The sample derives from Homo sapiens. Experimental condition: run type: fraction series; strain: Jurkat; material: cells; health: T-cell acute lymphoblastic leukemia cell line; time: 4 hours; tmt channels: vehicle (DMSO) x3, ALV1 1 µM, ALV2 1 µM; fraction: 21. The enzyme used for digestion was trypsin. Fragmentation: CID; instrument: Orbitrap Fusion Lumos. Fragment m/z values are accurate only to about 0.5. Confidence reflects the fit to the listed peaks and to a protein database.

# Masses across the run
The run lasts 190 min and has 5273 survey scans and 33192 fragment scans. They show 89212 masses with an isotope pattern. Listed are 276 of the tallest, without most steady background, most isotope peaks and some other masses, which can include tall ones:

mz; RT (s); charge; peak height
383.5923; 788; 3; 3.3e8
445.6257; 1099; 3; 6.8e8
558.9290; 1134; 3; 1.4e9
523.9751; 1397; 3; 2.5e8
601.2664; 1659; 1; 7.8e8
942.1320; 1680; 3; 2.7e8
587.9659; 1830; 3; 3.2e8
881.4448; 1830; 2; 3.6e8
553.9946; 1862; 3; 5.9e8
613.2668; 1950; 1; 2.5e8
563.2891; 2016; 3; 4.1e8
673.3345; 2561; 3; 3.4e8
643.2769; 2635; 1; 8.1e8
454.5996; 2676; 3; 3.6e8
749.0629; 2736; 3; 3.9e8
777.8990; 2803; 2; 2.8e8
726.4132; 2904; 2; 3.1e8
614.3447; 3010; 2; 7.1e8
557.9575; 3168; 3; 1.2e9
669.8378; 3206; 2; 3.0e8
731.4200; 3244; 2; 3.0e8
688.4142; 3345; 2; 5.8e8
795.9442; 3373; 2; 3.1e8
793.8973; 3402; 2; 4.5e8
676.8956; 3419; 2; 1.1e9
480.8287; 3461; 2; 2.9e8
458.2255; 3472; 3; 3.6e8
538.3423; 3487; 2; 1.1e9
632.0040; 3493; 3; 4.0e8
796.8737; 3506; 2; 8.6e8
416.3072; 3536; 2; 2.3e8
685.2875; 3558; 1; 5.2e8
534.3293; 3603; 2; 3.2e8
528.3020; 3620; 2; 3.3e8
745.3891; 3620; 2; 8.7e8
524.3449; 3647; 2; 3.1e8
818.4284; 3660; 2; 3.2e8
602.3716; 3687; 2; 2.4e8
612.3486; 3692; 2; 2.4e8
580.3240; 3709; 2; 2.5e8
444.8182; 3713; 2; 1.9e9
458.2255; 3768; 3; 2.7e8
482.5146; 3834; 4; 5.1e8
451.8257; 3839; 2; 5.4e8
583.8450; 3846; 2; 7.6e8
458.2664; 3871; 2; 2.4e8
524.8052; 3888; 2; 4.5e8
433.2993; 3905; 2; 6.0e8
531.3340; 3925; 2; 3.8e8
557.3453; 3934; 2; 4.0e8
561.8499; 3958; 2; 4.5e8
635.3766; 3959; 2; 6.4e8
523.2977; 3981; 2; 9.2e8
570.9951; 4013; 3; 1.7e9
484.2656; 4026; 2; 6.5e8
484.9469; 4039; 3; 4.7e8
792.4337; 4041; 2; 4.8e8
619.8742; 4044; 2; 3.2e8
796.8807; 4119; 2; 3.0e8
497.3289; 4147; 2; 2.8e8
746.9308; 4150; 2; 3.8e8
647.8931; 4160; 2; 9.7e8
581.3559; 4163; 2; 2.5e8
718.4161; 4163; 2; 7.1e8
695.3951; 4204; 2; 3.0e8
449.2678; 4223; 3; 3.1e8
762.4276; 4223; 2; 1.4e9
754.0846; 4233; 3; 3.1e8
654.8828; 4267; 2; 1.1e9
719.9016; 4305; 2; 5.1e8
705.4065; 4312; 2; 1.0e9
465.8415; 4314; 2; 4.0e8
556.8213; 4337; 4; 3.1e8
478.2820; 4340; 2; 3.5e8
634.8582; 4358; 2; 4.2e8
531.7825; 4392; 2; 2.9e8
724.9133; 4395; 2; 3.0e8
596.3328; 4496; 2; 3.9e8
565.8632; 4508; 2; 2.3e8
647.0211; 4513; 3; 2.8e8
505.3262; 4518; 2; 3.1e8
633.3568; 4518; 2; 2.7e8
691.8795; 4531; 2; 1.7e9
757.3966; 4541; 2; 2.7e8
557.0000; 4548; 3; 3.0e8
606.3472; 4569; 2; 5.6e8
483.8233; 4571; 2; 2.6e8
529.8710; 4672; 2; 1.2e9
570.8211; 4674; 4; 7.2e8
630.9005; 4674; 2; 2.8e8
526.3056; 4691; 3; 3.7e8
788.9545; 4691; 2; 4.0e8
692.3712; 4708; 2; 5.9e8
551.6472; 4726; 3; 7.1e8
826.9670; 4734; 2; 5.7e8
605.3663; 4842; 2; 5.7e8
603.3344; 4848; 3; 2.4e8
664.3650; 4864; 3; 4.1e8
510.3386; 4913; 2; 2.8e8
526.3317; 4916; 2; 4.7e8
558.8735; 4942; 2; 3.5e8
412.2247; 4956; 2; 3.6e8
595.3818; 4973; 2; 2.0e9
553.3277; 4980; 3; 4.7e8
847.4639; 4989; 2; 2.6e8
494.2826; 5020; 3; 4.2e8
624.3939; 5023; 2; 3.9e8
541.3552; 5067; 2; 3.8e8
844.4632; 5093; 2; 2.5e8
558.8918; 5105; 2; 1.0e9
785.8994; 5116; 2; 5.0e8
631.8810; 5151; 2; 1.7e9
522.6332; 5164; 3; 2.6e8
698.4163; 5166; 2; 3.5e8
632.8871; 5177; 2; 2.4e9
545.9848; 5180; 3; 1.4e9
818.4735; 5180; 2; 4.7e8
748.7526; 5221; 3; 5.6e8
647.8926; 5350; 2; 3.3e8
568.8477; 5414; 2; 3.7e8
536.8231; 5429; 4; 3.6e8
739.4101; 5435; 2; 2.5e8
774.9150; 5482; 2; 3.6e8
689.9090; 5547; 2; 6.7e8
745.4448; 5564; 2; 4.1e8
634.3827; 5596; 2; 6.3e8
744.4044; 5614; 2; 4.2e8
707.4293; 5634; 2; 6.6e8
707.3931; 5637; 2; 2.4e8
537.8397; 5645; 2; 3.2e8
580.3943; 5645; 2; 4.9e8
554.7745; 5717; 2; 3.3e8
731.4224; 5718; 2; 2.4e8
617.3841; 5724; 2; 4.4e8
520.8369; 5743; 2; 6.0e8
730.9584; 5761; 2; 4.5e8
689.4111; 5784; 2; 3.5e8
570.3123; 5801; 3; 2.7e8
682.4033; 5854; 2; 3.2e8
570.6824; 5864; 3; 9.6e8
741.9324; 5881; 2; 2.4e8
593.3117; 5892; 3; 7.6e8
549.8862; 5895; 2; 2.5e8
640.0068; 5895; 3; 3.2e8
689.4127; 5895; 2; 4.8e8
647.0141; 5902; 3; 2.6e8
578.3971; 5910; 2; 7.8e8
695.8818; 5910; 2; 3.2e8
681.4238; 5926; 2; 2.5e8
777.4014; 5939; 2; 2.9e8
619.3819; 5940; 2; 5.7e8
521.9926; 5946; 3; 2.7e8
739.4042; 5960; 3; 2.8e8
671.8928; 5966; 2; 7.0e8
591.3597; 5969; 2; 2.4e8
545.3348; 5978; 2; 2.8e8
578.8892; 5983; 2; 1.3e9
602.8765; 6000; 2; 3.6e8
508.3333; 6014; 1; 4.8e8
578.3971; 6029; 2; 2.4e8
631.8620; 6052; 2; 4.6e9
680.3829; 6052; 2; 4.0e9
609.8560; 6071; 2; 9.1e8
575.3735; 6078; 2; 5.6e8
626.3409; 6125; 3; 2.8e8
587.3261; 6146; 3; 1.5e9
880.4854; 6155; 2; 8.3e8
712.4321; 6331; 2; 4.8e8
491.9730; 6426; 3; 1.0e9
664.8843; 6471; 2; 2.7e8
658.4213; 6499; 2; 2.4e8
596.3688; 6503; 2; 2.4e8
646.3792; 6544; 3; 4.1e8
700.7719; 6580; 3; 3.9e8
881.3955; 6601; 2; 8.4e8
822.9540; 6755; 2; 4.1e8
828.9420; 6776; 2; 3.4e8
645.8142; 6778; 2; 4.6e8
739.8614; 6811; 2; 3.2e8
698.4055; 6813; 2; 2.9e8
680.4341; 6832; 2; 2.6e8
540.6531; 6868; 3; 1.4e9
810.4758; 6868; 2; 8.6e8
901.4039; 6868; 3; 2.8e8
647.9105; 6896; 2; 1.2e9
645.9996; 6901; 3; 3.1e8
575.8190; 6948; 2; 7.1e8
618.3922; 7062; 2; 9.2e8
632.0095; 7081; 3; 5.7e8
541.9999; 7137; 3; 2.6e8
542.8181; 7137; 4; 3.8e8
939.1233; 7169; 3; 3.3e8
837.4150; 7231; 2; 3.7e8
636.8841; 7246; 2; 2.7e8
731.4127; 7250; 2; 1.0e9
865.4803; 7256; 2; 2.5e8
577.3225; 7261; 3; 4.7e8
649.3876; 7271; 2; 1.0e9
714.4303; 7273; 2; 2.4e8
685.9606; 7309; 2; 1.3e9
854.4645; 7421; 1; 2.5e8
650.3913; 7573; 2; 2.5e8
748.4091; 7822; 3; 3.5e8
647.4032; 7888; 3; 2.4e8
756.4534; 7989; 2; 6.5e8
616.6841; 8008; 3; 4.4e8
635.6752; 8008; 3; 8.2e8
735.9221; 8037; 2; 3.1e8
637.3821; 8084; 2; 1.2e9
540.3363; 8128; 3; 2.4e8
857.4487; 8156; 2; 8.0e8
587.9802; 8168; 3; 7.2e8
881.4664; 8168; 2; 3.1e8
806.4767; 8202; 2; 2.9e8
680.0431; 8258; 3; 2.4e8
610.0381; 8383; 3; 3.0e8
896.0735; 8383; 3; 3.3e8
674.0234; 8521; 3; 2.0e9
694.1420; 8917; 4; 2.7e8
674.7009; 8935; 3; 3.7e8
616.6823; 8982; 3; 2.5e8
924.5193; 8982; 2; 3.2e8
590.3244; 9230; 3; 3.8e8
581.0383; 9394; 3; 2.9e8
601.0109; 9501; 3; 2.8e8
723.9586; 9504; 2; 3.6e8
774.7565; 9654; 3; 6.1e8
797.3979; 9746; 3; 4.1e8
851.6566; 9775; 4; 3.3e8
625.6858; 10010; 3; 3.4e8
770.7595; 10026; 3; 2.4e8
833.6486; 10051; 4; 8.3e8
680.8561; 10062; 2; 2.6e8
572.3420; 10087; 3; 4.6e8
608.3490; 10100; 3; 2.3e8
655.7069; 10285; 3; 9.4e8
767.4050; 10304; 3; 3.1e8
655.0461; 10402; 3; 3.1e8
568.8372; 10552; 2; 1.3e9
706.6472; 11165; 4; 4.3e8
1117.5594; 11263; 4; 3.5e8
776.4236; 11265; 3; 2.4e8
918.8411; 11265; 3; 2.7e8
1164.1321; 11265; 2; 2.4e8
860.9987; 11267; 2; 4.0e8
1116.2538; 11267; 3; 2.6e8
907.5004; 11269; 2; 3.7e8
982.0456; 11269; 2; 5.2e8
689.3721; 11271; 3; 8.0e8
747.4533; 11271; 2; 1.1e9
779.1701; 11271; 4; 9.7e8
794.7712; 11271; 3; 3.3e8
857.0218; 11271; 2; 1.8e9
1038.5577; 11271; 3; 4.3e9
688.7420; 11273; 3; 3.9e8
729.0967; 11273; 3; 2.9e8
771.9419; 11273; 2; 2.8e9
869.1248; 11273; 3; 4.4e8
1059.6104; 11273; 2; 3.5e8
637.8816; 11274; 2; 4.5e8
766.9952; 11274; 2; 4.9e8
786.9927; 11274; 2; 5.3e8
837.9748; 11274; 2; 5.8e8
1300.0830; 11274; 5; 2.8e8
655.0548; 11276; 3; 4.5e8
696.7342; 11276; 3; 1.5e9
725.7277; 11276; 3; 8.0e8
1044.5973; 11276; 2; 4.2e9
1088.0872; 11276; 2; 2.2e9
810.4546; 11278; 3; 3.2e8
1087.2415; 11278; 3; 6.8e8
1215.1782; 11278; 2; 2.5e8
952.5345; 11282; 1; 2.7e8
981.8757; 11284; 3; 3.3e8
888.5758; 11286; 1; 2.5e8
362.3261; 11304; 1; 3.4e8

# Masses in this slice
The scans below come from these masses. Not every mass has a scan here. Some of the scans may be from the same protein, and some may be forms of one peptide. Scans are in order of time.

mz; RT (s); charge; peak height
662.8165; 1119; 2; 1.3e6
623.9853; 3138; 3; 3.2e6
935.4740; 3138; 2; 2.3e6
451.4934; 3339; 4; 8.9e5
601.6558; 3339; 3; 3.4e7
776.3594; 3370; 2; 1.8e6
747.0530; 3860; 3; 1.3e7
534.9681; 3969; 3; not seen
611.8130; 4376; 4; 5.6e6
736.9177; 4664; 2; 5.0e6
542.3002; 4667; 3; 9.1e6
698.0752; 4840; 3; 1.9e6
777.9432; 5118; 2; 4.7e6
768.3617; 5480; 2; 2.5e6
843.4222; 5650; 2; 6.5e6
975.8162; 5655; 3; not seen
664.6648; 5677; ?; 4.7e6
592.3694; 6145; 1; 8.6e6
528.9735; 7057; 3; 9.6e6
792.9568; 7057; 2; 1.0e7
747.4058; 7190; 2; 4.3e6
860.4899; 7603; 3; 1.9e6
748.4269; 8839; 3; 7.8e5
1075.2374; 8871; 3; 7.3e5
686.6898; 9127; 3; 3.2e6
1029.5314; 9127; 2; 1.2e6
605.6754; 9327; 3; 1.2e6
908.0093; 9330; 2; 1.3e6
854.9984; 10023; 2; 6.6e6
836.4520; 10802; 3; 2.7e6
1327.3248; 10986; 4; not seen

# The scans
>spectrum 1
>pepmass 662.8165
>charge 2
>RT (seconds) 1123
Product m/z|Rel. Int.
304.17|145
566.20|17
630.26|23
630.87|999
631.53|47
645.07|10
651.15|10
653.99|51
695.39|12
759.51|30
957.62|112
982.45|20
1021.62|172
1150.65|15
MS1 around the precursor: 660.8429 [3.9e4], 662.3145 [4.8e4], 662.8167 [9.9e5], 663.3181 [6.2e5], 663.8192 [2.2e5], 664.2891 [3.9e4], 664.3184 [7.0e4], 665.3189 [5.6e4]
Annotation: 304.17 (y2); 630.26 (b4); 653.99 (p-H2O^2); 695.39 (y5); 759.51 (b5); 982.45 (y8); 1021.62 (b7); 1150.65 (b8)
Suggested sequence: (tmt)-LSAEEM(ox)DER
Conf.: 99%
Other possibilities: none in contention
Protein: Ras GTPase-activating-like protein IQGAP2 (IQGAP2, Q13576)

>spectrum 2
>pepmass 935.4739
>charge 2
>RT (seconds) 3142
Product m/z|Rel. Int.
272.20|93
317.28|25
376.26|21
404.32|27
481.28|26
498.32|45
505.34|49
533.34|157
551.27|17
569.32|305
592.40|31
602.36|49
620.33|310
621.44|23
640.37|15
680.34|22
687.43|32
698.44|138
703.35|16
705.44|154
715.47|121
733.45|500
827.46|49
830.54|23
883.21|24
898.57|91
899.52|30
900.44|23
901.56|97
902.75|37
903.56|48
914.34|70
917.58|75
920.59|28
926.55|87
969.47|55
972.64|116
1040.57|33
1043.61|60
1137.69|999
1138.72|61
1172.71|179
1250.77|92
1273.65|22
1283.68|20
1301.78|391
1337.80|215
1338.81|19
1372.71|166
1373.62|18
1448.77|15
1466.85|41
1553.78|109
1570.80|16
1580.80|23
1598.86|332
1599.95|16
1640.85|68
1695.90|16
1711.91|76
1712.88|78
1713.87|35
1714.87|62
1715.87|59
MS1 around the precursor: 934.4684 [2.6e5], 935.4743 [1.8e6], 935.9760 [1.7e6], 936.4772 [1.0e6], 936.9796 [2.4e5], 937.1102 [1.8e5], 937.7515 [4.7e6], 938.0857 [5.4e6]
Annotation: 272.20 (y2); 317.28 (b1); 376.26 (a2); 404.32 (b2); 481.28 (y4-NH3); 498.32 (y4); 505.34 (a3); 533.34 (b3); 569.32 (y5); 592.40 (a4); 602.36 (b4-H2O); 620.33 (b4); 621.44 (b4+i); 680.34 (y6-H2O); 698.44 (y6); 705.44 (a5); 715.47 (b5-H2O); 733.45 (b5); 827.46 (y7); 830.54 (b6); 898.57 (y8); 899.52 (y8+i); 901.56 (b7); 902.75 (b7+i); 926.55 (p-H2O^2); 969.47 (y9); 972.64 (b8); 1040.57 (y10); 1043.61 (b9); 1137.69 (y11); 1138.72 (y11+i); 1172.71 (b10); 1250.77 (y12); 1273.65 (a11); 1283.68 (b11-H2O); 1301.78 (b11); 1337.80 (y13); 1338.81 (y13+i); 1372.71 (b12); 1373.62 (b12+i); 1448.77 (y14-H2O); 1466.85 (y14); 1553.78 (y15); 1580.80 (b14-H2O); 1598.86 (b14); 1599.95 (b14+i); 1695.90 (b15)
Suggested sequence: (tmt)-SSESLPAAAEEAPEPR
Conf.: 99%
Other possibilities: none in contention
Protein: ATP-dependent DNA helicase Q4 (RECQL4, O94761)

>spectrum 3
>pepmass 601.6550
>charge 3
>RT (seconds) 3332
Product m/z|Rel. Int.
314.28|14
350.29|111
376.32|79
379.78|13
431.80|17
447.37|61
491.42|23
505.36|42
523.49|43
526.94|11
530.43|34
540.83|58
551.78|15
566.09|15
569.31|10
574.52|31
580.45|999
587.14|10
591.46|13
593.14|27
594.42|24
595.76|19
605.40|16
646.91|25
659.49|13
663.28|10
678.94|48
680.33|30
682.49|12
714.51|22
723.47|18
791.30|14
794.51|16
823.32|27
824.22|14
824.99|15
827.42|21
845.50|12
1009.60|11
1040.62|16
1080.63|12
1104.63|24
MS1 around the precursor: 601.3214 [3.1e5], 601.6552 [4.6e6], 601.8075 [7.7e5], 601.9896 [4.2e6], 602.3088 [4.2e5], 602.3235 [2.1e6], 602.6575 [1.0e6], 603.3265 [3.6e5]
Annotation: 350.29 (b4^2); 376.32 (y1); 447.37 (y2); 505.36 (b6^2); 540.83 (b7^2); 594.42 (y3); 678.94 (b9^2); 714.51 (b10^2); 794.51 (y5); 1009.60 (b6); 1080.63 (b7); 1104.63 (y7)
Suggested sequence: (tmt)-RPTDYFAEM(ox)AK(tmt)
Conf.: 99%
Other possibilities: none in contention
Protein: Probable rRNA-processing protein EBP2 (EBNA1BP2, Q99848)

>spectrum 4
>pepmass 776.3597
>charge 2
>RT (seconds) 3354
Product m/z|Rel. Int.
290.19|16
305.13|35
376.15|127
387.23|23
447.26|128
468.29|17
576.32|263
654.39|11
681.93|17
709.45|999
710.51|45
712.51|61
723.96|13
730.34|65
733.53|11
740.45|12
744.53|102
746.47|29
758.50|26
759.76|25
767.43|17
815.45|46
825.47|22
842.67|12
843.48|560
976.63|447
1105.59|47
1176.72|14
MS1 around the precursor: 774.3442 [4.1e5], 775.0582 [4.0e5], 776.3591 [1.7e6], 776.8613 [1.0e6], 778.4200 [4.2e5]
Annotation: 305.13 (b2); 376.15 (b3); 447.26 (b4); 576.32 (b5); 709.45 (y7); 710.51 (y7+i); 712.51 (b7-H2O); 730.34 (b7); 815.45 (a8); 825.47 (b8-H2O); 843.48 (b8); 976.63 (y10); 1105.59 (y11)
Suggested sequence: (ac)-M(ox)DAAEPGLPPGPEGR
Conf.: 99%
Other possibilities: none in contention
Protein: GEM-interacting protein (GMIP, Q9P107)

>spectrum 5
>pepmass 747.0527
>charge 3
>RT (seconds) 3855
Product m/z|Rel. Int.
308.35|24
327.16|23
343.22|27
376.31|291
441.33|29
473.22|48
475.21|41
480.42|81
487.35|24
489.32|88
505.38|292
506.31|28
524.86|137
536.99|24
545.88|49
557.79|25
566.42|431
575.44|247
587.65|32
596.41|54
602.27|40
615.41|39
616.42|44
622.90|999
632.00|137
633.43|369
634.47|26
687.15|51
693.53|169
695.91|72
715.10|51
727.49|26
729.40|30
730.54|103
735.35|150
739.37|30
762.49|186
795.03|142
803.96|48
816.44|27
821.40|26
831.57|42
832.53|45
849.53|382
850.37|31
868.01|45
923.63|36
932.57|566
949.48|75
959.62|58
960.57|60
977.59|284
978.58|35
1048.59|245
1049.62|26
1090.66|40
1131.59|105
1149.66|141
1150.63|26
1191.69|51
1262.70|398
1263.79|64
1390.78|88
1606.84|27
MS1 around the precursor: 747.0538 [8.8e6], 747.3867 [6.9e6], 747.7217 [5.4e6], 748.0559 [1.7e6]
Annotation: 327.16 (b1); 376.31 (y1); 441.33 (b2); 487.35 (y2-H2O); 489.32 (y6^2); 505.38 (y2); 506.31 (y2+i); 524.86 (b7^2); 536.99 (y7-H2O^2); 545.88 (y7^2); 566.42 (b8-H2O^2); 575.44 (b8^2); 596.41 (y8^2); 615.41 (y3-H2O); 616.42 (y3-NH3); 622.90 (b9-H2O^2); 632.00 (b9^2); 633.43 (y3); 634.47 (y3+i); 695.91 (b10^2); 730.54 (b11-H2O^2); 739.37 (b11^2); 762.49 (y4); 795.03 (b12-H2O^2); 803.96 (b12^2); 821.40 (b5); 831.57 (y5-H2O); 832.53 (y5-NH3); 849.53 (y5); 850.37 (y5+i); 868.01 (b13^2); 923.63 (b14-H2O^2); 932.57 (b14^2); 949.48 (b6); 959.62 (y6-H2O); 960.57 (y6-NH3); 977.59 (y6); 978.58 (y6+i); 1048.59 (b7); 1049.62 (b7+i); 1090.66 (y7); 1131.59 (b8-H2O); 1149.66 (b8); 1150.63 (b8+i); 1191.69 (y8); 1262.70 (b9); 1263.79 (b9+i); 1390.78 (b10); 1606.84 (b12)
Suggested sequence: (tmt)-PNYGC(cam)QVTIQSEQEK(tmt)
Conf.: 99%
Other possibilities: none in contention
Protein: Activating signal cointegrator 1 complex subunit 3 (ASCC3, Q8N3C0)

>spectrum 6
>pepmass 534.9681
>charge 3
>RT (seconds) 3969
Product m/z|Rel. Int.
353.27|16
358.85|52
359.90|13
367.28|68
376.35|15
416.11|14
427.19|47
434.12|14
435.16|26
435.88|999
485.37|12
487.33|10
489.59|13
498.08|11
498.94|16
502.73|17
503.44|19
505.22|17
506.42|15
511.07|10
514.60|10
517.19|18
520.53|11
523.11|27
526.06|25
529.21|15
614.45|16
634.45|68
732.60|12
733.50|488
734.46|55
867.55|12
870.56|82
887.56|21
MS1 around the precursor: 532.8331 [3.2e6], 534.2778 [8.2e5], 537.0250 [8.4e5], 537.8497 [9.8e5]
Annotation: 358.85 (y4^2); 367.28 (b4^2); 435.88 (y6^2); 634.45 (b3); 733.50 (b4); 734.46 (b4+i); 870.56 (y6); 887.56 (b6)
Suggested sequence: (tmt)-EQFVPGPNEK(tmt)
Conf.: 99%
Other possibilities: none in contention
Protein: Protein O-GlcNAcase (OGA, O60502)

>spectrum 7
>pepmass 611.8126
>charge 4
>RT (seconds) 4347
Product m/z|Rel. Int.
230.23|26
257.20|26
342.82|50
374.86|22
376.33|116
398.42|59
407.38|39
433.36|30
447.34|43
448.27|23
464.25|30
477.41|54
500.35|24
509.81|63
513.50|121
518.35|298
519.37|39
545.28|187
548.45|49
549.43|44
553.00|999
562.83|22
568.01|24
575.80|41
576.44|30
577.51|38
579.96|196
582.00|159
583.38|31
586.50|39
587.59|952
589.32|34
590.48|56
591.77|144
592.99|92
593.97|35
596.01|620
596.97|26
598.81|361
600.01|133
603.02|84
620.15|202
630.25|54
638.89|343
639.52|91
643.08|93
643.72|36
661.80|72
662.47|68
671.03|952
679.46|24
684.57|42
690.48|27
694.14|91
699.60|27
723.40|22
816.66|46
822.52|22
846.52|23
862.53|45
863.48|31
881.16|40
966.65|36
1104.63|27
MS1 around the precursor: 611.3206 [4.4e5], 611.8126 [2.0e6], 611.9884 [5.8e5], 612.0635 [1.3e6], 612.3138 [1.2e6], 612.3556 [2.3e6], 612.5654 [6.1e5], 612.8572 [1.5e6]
Annotation: 376.33 (y1); 513.50 (y2); 553.00 (b7^2); 587.59 (b3); 620.15 (y14^3); 671.03 (y10^2); 684.57 (y4); 816.66 (b12^2); 881.16 (b13^2); 966.65 (b15^2); 1104.63 (b7)
Suggested sequence: (tmt)-LEDFRVDPPM(ox)GEEGNHK(tmt)
Conf.: 98%
Other possibilities: none in contention
Protein: La-related protein 1 (LARP1, Q6PKG0)

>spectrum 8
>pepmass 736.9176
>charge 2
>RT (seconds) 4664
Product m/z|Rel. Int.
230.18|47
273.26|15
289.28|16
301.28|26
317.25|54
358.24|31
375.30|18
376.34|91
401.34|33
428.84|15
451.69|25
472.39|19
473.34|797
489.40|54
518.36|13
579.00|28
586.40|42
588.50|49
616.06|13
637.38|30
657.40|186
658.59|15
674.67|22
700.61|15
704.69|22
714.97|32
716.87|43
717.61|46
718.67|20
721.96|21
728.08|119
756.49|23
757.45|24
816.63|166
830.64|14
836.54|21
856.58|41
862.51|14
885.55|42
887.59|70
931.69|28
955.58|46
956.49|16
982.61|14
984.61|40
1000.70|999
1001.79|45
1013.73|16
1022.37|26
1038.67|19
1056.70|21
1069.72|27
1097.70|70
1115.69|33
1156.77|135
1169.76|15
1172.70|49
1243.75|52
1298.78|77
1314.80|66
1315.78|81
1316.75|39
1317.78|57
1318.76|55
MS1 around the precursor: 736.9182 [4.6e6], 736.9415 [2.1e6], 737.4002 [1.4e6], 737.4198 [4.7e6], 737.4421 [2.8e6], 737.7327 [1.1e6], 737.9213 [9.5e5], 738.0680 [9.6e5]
Annotation: 273.26 (a1); 301.28 (b1); 358.24 (b2); 473.34 (b3); 518.36 (y4); 586.40 (b4); 728.08 (p-H2O^2); 756.49 (y7-NH3); 757.45 (b7); 856.58 (b8); 887.59 (y9); 955.58 (b9); 956.49 (b9+i); 982.61 (y10-H2O); 1000.70 (y10); 1001.79 (y10+i); 1038.67 (b10-H2O); 1056.70 (b10); 1097.70 (y11-H2O); 1115.69 (y11); 1169.76 (b11); 1172.70 (y12); 1298.78 (b12)
Suggested sequence: (tmt)-AGN(deam)LGGGVVTIER
Conf.: 99%
Other possibilities: none in contention
Protein: Large ribosomal subunit protein eL22 (RPL22, P35268)

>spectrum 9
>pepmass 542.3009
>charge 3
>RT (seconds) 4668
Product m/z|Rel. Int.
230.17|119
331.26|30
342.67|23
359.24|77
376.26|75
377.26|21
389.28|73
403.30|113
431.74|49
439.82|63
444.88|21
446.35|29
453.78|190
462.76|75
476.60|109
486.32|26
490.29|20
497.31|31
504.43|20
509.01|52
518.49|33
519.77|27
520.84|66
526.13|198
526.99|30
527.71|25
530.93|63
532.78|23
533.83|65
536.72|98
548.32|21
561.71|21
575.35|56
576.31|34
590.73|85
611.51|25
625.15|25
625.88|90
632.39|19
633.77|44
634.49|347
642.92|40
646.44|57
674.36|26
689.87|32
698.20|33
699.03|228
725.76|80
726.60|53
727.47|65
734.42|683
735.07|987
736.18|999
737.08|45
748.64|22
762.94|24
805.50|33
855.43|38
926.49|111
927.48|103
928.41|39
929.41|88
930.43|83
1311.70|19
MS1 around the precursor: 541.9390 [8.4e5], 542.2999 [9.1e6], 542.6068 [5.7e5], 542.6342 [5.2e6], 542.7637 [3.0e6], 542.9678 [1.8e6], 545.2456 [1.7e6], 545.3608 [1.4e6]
Annotation: 331.26 (a1); 376.26 (y1); 377.26 (y1+i); 403.30 (b5^2); 446.35 (y6^2); 453.78 (b6^2); 518.49 (b7^2); 536.72 (p-H2O^3); 590.73 (y3); 734.42 (b4); 805.50 (b5)
Suggested sequence: (tmt)-EM(ox)DIATEITK(tmt)
Conf.: 35%
Other possibilities: none in contention
Protein: DNA damage-induced apoptosis suppressor protein (DDIAS, Q8IXT1), if the peptide is right

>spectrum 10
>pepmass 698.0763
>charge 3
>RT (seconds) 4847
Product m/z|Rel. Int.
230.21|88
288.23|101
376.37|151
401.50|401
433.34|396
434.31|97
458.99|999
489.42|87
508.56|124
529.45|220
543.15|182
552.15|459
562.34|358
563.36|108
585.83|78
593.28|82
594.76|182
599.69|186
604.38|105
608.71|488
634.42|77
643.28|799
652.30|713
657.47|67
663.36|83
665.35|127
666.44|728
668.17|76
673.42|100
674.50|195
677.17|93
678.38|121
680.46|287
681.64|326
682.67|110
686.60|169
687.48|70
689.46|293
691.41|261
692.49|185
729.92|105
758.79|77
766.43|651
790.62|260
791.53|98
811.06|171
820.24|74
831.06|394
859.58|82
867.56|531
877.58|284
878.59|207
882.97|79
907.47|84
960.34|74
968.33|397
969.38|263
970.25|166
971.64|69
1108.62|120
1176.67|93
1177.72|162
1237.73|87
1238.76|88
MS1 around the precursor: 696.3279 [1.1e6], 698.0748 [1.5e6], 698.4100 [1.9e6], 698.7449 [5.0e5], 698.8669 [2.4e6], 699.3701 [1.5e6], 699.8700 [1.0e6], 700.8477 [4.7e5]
Annotation: 376.37 (y1); 401.50 (b3^2); 433.34 (y2); 434.31 (y2+i); 458.99 (b4^2); 508.56 (b5^2); 552.15 (b6^2); 562.34 (y3); 563.36 (y3+i); 608.71 (b7^2); 652.30 (b8^2); 673.42 (y4-H2O); 686.60 (b2); 687.48 (b2+i); 691.41 (y4); 766.43 (b10^2); 790.62 (y5); 791.53 (y5+i); 877.58 (y6); 882.97 (y12^2); 1176.67 (y9)
Suggested sequence: (tmt)-VK(tmt)DDVSISVEEGK(tmt)
Conf.: 99%
Other possibilities: none in contention
Protein: Bifunctional glutamate/proline--tRNA ligase (EPRS1, P07814)

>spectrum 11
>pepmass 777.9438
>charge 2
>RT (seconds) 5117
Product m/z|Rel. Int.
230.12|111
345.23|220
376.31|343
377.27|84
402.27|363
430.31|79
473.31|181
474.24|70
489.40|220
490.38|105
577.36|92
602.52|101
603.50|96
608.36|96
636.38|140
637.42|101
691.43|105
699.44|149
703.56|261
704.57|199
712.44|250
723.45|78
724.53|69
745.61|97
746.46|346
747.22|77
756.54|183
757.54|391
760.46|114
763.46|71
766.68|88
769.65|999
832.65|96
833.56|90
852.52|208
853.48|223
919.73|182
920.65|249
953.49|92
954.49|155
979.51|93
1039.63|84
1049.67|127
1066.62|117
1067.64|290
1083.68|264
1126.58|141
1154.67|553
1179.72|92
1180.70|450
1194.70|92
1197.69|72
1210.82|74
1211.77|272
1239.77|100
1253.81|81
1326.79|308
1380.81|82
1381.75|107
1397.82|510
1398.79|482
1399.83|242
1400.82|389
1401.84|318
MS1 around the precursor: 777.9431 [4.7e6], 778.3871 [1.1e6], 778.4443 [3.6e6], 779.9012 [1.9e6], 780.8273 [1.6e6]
Annotation: 345.23 (b1); 376.31 (y1); 377.27 (y1+i); 473.31 (b2); 474.24 (b2+i); 489.40 (y2); 602.52 (y3); 608.36 (a3); 636.38 (b3); 703.56 (y4); 723.45 (b4); 832.65 (y5); 852.52 (b5); 919.73 (y6); 953.49 (b6); 1066.62 (b7); 1179.72 (b8); 1210.82 (y8)
Suggested sequence: (tmt)-DQYSETLLK(tmt)
Conf.: 99%
Other possibilities: none in contention
Protein: Exocyst complex component 6B (EXOC6B, Q9Y2D4)

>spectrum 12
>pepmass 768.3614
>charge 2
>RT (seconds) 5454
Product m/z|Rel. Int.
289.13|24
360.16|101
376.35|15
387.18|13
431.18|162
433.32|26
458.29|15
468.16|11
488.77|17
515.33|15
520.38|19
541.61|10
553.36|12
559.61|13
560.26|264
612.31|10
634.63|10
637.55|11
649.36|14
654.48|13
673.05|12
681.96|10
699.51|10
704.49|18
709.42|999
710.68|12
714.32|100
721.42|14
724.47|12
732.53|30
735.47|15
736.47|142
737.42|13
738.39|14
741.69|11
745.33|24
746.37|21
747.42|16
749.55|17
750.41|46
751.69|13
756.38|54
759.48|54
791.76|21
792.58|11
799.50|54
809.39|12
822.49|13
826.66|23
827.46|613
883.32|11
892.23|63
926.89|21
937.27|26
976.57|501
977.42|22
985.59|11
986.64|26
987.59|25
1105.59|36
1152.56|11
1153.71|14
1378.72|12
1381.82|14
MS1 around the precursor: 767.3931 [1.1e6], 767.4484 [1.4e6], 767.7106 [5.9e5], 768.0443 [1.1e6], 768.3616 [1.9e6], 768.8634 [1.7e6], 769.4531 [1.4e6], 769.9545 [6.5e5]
Relative to scan 4, this peptide measures about 16.00 Da lighter. Recurring here: scan 4's y7, y10 and y11. Shifted by that mass: scan 4's b2 to 289.13, b3 to 360.16, b4 to 431.18, b5 to 560.26, b7 to 714.32.
Annotation: 289.13 (b2); 360.16 (b3); 431.18 (b4); 560.26 (b5); 709.42 (y7); 714.32 (b7); 759.48 (p-H2O^2); 799.50 (a8); 827.46 (b8); 976.57 (y10); 977.42 (y10+i); 1105.59 (y11)
Suggested sequence: (ac)-MDAAEPGLPPGPEGR
Conf.: 99%
Other possibilities: none in contention
Protein: GEM-interacting protein (GMIP, Q9P107)

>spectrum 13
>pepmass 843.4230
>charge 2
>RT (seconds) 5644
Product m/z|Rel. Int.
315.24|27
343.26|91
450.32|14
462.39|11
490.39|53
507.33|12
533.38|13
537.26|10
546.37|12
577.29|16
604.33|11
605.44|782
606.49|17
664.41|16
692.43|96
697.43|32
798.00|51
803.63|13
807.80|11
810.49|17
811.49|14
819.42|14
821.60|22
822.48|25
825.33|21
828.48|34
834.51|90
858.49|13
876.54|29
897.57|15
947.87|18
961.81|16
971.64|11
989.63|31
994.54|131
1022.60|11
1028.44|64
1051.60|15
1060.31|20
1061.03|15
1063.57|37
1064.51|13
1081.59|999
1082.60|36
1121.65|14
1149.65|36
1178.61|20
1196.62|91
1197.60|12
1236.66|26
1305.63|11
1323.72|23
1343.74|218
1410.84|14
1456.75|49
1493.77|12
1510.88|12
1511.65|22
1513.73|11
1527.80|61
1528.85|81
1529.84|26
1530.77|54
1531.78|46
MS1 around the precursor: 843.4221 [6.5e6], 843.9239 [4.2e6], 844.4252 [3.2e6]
Annotation: 315.24 (a1); 343.26 (b1); 450.32 (y4); 490.39 (b2); 605.44 (b3); 606.49 (b3+i); 692.43 (b4); 697.43 (y6); 834.51 (p-H2O^2); 876.54 (b6); 989.63 (b7); 994.54 (y9); 1063.57 (y10-H2O); 1081.59 (y10); 1082.60 (y10+i); 1149.65 (b8); 1196.62 (y11); 1197.60 (y11+i); 1236.66 (b9); 1323.72 (b10); 1343.74 (y12)
Suggested sequence: (tmt)-LFDSPSLC(cam)SSSTR
Conf.: 99%
Other possibilities: none in contention
Protein: M-phase inducer phosphatase 1 (CDC25A, P30304)

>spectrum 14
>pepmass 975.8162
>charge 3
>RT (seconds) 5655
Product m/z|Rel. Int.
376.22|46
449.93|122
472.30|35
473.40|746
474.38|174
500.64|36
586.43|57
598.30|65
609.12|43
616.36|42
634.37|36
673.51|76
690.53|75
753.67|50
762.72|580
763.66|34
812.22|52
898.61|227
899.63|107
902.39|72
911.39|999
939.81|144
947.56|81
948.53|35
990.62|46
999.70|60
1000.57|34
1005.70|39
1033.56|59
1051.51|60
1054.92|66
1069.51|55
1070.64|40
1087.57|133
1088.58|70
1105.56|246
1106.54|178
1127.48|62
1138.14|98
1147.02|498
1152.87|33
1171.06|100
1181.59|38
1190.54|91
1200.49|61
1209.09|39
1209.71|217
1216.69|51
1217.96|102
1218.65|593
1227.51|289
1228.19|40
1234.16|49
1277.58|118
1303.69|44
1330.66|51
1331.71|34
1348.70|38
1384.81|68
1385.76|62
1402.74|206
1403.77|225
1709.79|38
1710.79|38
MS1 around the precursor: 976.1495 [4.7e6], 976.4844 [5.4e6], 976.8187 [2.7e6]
Annotation: 376.22 (y1); 449.93 (y6^2); 473.40 (y2); 474.38 (y2+i); 586.43 (y3); 609.12 (y9^2); 616.36 (b7-H2O); 634.37 (b7); 673.51 (y4); 690.53 (y10^2); 762.72 (y12^2); 812.22 (y13^2); 898.61 (y6); 899.63 (y6+i); 911.39 (y15^2); 947.56 (b10); 948.53 (b10+i); 999.70 (y7); 1000.57 (y7+i); 1087.57 (b12-H2O); 1088.58 (b12-H2O+i); 1105.56 (b12); 1106.54 (b12+i); 1147.02 (y20^2); 1190.54 (y21^2); 1216.69 (y9); 1227.51 (b25^2); 1277.58 (y23^2); 1303.69 (b14); 1384.81 (b15-H2O); 1385.76 (b15-H2O+i); 1402.74 (b15); 1403.77 (y26-H2O^2); 1709.79 (b18); 1710.79 (b18+i)
Suggested sequence: TASISSSPSEGTPTVGSYGC(cam)TPQSLPK(tmt)
Conf.: 99%
Other possibilities: none in contention
Protein: La-related protein 1 (LARP1, Q6PKG0)

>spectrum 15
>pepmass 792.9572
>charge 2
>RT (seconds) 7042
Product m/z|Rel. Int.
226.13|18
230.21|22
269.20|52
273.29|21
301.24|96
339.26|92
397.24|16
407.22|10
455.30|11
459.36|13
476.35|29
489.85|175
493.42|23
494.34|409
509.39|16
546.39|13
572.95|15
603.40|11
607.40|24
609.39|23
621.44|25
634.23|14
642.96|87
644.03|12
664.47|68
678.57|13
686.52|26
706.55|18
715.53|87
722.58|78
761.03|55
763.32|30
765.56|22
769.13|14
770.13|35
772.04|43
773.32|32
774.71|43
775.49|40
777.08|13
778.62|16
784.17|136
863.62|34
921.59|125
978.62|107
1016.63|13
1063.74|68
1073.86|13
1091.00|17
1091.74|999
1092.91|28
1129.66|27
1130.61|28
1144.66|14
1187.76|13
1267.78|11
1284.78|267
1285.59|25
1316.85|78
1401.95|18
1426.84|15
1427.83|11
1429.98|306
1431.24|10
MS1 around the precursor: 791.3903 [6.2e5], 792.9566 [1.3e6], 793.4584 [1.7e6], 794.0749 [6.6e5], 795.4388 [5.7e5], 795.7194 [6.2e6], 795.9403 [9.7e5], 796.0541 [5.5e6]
Annotation: 269.20 (y2); 273.29 (a1); 301.24 (b1); 476.35 (y4-H2O); 494.34 (y4); 607.40 (y5); 609.39 (b5); 642.96 (y13^2); 664.47 (y6); 722.58 (b6); 765.56 (a7); 784.17 (p-H2O^2); 863.62 (y8); 921.59 (b8); 978.62 (b9); 1063.74 (a10); 1091.74 (b10); 1092.91 (b10+i); 1130.61 (y11); 1284.78 (y13); 1285.59 (y13+i); 1316.85 (b12); 1429.98 (b13)
Suggested sequence: (tmt)-APGPGLAQGLPQLH
Conf.: 99%
Other possibilities: none in contention
Protein: Leucine-rich repeat-containing protein 47 (LRRC47, Q8N1G4)

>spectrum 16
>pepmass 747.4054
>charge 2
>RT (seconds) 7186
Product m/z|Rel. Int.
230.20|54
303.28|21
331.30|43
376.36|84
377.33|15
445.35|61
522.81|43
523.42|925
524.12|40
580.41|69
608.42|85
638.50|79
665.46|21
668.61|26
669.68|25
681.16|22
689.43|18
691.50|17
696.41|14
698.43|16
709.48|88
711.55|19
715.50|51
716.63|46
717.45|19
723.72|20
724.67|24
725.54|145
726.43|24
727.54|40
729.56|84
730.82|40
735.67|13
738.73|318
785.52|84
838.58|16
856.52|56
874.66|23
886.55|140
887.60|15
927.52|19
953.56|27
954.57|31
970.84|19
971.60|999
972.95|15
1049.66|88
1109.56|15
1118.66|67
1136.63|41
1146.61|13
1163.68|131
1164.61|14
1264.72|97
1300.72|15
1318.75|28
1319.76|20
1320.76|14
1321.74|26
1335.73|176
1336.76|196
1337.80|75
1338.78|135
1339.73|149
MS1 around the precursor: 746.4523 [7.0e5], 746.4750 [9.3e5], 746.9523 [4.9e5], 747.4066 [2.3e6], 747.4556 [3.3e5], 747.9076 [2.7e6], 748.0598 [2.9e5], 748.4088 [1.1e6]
Annotation: 303.28 (a1); 331.30 (b1); 376.36 (y1); 377.33 (y1+i); 445.35 (b2); 523.42 (y2); 580.41 (a3); 608.42 (b3); 638.50 (y3); 709.48 (b4); 738.73 (p-H2O^2); 785.52 (y4); 856.52 (b5); 886.55 (y5); 887.60 (y5+i); 953.56 (b6-H2O); 954.57 (b6-NH3); 971.60 (b6); 1049.66 (y6); 1118.66 (b7); 1163.68 (y7); 1164.61 (y7+i)
Suggested sequence: (tmt)-TNYTFDFK(tmt)
Conf.: 99%
Other possibilities: none in contention
Protein: CCR4-NOT transcription complex subunit 6-like (CNOT6L, Q96LI5) (or a close relative)

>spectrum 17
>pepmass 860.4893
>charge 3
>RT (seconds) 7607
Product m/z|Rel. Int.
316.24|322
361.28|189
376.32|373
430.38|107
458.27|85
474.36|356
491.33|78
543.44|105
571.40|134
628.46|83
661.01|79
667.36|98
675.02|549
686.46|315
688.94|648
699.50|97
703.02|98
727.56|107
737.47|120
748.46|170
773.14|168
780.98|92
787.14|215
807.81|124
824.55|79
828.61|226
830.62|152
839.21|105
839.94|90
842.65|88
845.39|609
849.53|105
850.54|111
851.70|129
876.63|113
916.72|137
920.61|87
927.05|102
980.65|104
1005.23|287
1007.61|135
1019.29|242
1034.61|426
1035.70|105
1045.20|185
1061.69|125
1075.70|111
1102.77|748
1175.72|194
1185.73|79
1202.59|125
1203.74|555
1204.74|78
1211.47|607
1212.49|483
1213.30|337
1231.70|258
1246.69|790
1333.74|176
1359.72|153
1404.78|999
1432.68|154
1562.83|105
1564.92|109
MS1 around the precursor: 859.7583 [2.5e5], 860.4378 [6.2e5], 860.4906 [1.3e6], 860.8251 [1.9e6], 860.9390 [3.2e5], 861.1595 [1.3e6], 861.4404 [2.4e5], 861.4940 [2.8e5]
Annotation: 376.32 (y1); 430.38 (a2); 458.27 (b2); 474.36 (y2-NH3); 491.33 (y2); 543.44 (a3); 571.40 (b3); 628.46 (b4); 688.94 (b8^2); 699.50 (a5); 727.56 (b5); 737.47 (b9^2); 748.46 (y5); 780.98 (y11^2); 787.14 (b10^2); 828.61 (a6); 830.62 (b11^2); 849.53 (y6); 916.72 (b13^2); 920.61 (y7); 927.05 (y13^2); 980.65 (b15^2); 1005.23 (y15^2); 1007.61 (y8); 1045.20 (b16^2); 1061.69 (y16^2); 1102.77 (b17^2); 1185.73 (y10-H2O); 1203.74 (y10); 1204.74 (y10+i)
Suggested sequence: (tmt)-S(fo)LIGVEYK(tmt)PVSATGAEDK(tmt)
Conf.: 85%
Other possibilities: none in contention
Protein: Bifunctional glutamate/proline--tRNA ligase (EPRS1, P07814)

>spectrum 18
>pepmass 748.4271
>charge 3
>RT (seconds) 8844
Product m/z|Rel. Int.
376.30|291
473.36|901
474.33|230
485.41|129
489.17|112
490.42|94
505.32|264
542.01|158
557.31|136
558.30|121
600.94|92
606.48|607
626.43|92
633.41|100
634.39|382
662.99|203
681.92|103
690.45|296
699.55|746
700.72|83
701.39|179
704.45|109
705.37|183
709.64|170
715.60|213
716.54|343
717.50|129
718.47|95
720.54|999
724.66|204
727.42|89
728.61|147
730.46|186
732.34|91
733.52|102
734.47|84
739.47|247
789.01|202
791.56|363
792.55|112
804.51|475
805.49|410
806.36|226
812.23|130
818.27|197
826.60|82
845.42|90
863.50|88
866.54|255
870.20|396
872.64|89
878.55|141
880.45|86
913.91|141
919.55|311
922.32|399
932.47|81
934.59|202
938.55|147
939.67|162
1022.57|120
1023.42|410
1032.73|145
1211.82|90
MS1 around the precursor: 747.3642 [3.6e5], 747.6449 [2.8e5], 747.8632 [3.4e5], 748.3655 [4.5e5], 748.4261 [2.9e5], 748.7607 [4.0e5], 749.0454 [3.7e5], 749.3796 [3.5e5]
Annotation: 376.30 (y1); 485.41 (b7^2); 505.32 (y2); 542.01 (b8^2); 606.48 (b9^2); 634.39 (y3); 662.99 (b10^2); 720.54 (b11^2); 730.46 (y4-NH3); 804.51 (y5); 870.20 (b14^2); 919.55 (y6); 934.59 (b15^2); 1032.73 (y7); 1211.82 (b9)
Suggested sequence: (tmt)-RENLGVALEIDGLEEK(tmt)
Conf.: 99%
Other possibilities: none in contention
Protein: Coiled-coil domain-containing protein 167 (CCDC167, Q9P0B6)

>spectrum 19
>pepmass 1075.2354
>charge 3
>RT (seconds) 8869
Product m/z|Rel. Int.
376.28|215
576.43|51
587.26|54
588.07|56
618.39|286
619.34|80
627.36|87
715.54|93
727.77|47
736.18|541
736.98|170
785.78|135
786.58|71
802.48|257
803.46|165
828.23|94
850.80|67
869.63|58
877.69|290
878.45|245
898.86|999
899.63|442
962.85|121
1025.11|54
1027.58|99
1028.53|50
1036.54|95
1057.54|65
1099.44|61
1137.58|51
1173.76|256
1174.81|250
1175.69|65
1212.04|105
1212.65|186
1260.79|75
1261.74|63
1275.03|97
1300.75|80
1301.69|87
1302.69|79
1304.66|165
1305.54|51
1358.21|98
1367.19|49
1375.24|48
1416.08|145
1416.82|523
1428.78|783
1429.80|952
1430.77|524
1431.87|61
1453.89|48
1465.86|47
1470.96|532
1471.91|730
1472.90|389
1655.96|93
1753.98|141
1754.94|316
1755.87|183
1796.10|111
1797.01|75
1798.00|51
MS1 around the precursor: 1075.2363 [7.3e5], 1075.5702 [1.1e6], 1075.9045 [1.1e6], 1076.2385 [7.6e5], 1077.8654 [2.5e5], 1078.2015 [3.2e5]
Annotation: 376.28 (y1); 576.43 (y3); 618.39 (b4); 619.34 (b4+i); 715.54 (b5); 736.18 (y12^2); 785.78 (y13^2); 802.48 (b6); 803.46 (b6+i); 828.23 (b14^2); 877.69 (b15^2); 898.86 (y15^2); 962.85 (y16^2); 1027.58 (b9); 1028.53 (b9+i); 1099.44 (y18^2); 1173.76 (y9); 1212.04 (y21^2); 1260.79 (y10); 1261.74 (y10+i); 1300.75 (b11); 1375.24 (b25^2); 1416.08 (b26-H2O^2); 1428.78 (b12); 1453.89 (y12-NH3); 1470.96 (y12); 1753.98 (b15); 1796.10 (y15); 1797.01 (y15+i)
Suggested sequence: (tmt)-SEATPSPGAC(cam)LQPEVPLSPAEQATTVK(tmt)
Conf.: 99%
Other possibilities: none in contention
Protein: Proline and serine-rich protein 3 (PROSER3, Q2NL68)

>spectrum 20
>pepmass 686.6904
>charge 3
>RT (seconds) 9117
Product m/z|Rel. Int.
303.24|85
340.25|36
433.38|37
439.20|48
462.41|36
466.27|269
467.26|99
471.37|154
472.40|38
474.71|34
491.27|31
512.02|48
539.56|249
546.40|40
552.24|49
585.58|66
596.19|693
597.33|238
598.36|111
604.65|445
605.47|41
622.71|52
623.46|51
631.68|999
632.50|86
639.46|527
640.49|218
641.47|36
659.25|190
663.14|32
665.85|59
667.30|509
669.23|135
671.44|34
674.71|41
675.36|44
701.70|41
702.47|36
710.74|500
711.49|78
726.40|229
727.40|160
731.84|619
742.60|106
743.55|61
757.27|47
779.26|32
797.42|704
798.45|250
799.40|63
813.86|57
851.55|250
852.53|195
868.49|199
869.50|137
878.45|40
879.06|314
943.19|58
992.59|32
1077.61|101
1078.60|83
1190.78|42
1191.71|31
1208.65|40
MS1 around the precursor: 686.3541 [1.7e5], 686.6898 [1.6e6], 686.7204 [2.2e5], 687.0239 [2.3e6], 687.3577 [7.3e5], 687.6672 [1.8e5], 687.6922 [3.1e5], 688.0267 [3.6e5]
Annotation: 303.24 (y2); 340.25 (b2-H2O); 466.27 (y3); 467.26 (y3+i); 471.37 (b3); 472.40 (b3+i); 491.27 (y8^2); 539.56 (b9^2); 596.19 (b10^2); 597.33 (y4); 598.36 (y4+i); 604.65 (y10^2); 631.68 (b11^2); 639.46 (b5); 640.49 (b5+i); 667.30 (b12^2); 710.74 (y12^2); 726.40 (y5); 731.84 (b13^2); 797.42 (y6); 798.45 (y6+i); 851.55 (b7); 868.49 (y7); 869.50 (y7+i); 1077.61 (b9); 1078.60 (b9+i); 1190.78 (b10); 1191.71 (b10+i)
Suggested sequence: (tmt)-GALPAPDPELAAEMYQR
Conf.: 99%
Other possibilities: none in contention
Protein: Radical S-adenosyl methionine domain-containing protein 1, mitochondrial (RSAD1, Q9HA92)

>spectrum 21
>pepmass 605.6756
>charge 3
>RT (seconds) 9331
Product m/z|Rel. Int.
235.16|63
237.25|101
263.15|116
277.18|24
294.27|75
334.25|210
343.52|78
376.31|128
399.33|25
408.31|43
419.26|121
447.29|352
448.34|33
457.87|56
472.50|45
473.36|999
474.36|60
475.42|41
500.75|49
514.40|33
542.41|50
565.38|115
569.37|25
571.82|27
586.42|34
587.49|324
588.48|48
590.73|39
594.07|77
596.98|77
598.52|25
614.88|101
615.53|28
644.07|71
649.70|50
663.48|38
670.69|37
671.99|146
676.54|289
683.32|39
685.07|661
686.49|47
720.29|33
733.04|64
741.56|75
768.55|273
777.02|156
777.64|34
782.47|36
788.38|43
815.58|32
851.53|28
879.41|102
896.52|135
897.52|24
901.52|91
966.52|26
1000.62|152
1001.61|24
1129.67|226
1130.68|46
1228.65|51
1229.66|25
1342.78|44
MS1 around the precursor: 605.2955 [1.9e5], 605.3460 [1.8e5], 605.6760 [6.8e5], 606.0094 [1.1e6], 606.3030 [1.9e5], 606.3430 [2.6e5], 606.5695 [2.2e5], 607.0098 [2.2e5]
Annotation: 235.16 (a2); 237.25 (y2^2); 263.15 (b2); 294.27 (y3^2); 334.25 (b3); 376.31 (y1); 408.31 (y5^2); 419.26 (a4); 447.29 (b4); 448.34 (b4+i); 457.87 (y6^2); 473.36 (y2); 474.36 (y2+i); 514.40 (y7^2); 565.38 (b10^2); 569.37 (y3-H2O); 571.82 (y8^2); 587.49 (y3); 588.48 (y3+i); 614.88 (b11^2); 671.99 (b12^2); 685.07 (y10^2); 686.49 (y4); 741.56 (y11^2); 777.02 (y12^2); 788.38 (b7); 815.58 (y5); 896.52 (y6-H2O); 897.52 (y6-H2O+i); 901.52 (b8); 1000.62 (b9); 1001.61 (b9+i); 1129.67 (b10); 1130.68 (b10+i); 1228.65 (b11); 1229.66 (b11+i); 1342.78 (b12)
Suggested sequence: VYALPEDLVEVNPK(tmt)
Conf.: 99%
Other possibilities: none in contention
Protein: Plastin-2 (LCP1, P13796)

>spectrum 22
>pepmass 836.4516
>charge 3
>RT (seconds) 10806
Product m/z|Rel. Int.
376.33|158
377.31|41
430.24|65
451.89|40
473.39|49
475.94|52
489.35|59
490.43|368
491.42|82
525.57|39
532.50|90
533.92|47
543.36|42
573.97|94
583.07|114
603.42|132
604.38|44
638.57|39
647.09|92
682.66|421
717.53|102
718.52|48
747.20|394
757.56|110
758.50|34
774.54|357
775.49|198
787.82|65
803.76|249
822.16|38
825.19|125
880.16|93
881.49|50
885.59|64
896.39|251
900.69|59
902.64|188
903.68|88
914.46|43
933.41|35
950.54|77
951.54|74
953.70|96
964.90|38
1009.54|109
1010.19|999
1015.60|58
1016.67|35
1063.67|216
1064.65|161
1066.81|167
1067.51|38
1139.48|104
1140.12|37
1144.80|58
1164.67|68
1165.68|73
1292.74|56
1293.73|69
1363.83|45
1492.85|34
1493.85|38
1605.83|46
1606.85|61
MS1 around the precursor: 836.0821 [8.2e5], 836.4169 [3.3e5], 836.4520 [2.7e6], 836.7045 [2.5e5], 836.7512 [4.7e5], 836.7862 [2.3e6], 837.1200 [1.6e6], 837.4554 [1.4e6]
Annotation: 376.33 (y1); 377.31 (y1+i); 451.89 (y6^2); 473.39 (y2-NH3); 490.43 (y2); 491.42 (y2+i); 532.50 (b7^2); 583.07 (b8^2); 603.42 (y3); 604.38 (y3+i); 647.09 (b9^2); 682.66 (b10^2); 717.53 (y4); 718.52 (y4+i); 747.20 (b11^2); 757.56 (y5-NH3); 758.50 (y5-NH3+i); 774.54 (y5); 775.49 (y5+i); 803.76 (b12^2); 885.59 (y6-NH3); 896.39 (b14^2); 900.69 (y14^2); 902.64 (y6); 903.68 (y6+i); 950.54 (b6); 1009.54 (b16^2); 1015.60 (y7); 1016.67 (y7+i); 1063.67 (b7); 1064.65 (b7+i); 1066.81 (b17^2); 1144.80 (y8); 1164.67 (b8); 1292.74 (b9); 1363.83 (b10); 1492.85 (b11); 1493.85 (b11+i); 1605.83 (b12)
Suggested sequence: (tmt)-DAYEELLTQAEIQGNINK(tmt)
Conf.: 99%
Other possibilities: none in contention
Protein: Ras GTPase-activating-like protein IQGAP2 (IQGAP2, Q13576)

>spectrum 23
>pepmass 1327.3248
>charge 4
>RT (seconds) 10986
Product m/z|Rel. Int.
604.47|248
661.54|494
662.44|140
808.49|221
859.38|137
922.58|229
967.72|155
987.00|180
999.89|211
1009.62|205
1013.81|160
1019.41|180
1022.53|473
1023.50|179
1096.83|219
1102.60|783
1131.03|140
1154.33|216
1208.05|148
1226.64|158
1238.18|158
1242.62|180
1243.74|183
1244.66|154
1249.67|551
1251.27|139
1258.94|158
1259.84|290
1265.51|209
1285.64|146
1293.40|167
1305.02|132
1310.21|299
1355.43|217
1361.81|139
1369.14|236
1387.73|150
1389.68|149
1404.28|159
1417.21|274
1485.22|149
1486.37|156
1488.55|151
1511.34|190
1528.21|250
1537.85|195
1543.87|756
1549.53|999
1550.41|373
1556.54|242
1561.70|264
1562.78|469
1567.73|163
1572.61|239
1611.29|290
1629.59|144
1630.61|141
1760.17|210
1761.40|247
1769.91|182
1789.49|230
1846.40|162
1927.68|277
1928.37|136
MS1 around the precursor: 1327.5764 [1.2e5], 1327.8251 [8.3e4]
Annotation: -
Suggested sequence: no peptide assigned

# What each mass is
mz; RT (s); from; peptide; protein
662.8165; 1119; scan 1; (tmt)-LSAEEM(ox)DER; IQGAP2
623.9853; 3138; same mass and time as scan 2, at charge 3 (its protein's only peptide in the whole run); (tmt)-SSESLPAAAEEAPEPR; RECQL4 (rests on one peptide)
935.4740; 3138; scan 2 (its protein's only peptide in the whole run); (tmt)-SSESLPAAAEEAPEPR; RECQL4 (rests on one peptide)
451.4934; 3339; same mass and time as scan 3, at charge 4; (tmt)-RPTDYFAEM(ox)AK(tmt); EBNA1BP2
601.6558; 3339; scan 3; (tmt)-RPTDYFAEM(ox)AK(tmt); EBNA1BP2
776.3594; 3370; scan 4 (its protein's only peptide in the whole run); (ac)-M(ox)DAAEPGLPPGPEGR; GMIP (rests on one peptide)
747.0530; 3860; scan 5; (tmt)-PNYGC(cam)QVTIQSEQEK(tmt); ASCC3
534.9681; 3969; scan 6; (tmt)-EQFVPGPNEK(tmt); OGA
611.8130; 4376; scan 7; (tmt)-LEDFRVDPPM(ox)GEEGNHK(tmt); LARP1
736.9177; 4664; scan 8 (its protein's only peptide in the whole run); (tmt)-AGN(deam)LGGGVVTIER; RPL22 (rests on one peptide)
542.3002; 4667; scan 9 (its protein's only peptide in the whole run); (tmt)-EM(ox)DIATEITK(tmt) (only a guess); DDIAS, if the peptide is right (rests on one peptide)
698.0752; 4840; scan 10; (tmt)-VK(tmt)DDVSISVEEGK(tmt); EPRS1
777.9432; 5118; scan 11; (tmt)-DQYSETLLK(tmt); EXOC6B
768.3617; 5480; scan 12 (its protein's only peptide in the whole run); (ac)-MDAAEPGLPPGPEGR; GMIP (rests on one peptide)
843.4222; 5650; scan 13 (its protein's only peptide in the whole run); (tmt)-LFDSPSLC(cam)SSSTR; CDC25A (rests on one peptide)
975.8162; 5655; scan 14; TASISSSPSEGTPTVGSYGC(cam)TPQSLPK(tmt); LARP1
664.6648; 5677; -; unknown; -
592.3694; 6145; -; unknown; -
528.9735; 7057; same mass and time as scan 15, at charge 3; (tmt)-APGPGLAQGLPQLH; LRRC47
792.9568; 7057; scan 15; (tmt)-APGPGLAQGLPQLH; LRRC47
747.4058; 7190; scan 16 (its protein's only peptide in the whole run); (tmt)-TNYTFDFK(tmt); CNOT6L (or a close relative) (rests on one peptide)
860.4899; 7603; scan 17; (tmt)-S(fo)LIGVEYK(tmt)PVSATGAEDK(tmt); EPRS1
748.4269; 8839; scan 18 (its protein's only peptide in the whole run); (tmt)-RENLGVALEIDGLEEK(tmt); CCDC167 (rests on one peptide)
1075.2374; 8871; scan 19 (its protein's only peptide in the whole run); (tmt)-SEATPSPGAC(cam)LQPEVPLSPAEQATTVK(tmt); PROSER3 (rests on one peptide)
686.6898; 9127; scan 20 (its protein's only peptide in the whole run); (tmt)-GALPAPDPELAAEMYQR; RSAD1 (rests on one peptide)
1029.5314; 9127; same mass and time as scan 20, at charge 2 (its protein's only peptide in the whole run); (tmt)-GALPAPDPELAAEMYQR; RSAD1 (rests on one peptide)
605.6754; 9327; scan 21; VYALPEDLVEVNPK(tmt); LCP1
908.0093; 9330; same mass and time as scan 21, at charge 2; VYALPEDLVEVNPK(tmt); LCP1
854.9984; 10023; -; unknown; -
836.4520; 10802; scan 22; (tmt)-DAYEELLTQAEIQGNINK(tmt); IQGAP2
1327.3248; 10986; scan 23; unknown; -

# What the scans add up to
- Scans 1 and 22: 2 peptides of Ras GTPase-activating-like protein IQGAP2 (IQGAP2, Q13576). These scans cover residues 23-31 and 283-300 of its 1575 residues.
- Scans 7 and 14: 2 peptides of La-related protein 1 (LARP1, Q6PKG0). These scans cover residues 845-871 and 1021-1037 of its 1096 residues.
- Scans 10 and 17: 2 peptides of Bifunctional glutamate/proline--tRNA ligase (EPRS1, P07814). These scans cover residues 24-36 and 944-961 of its 1512 residues.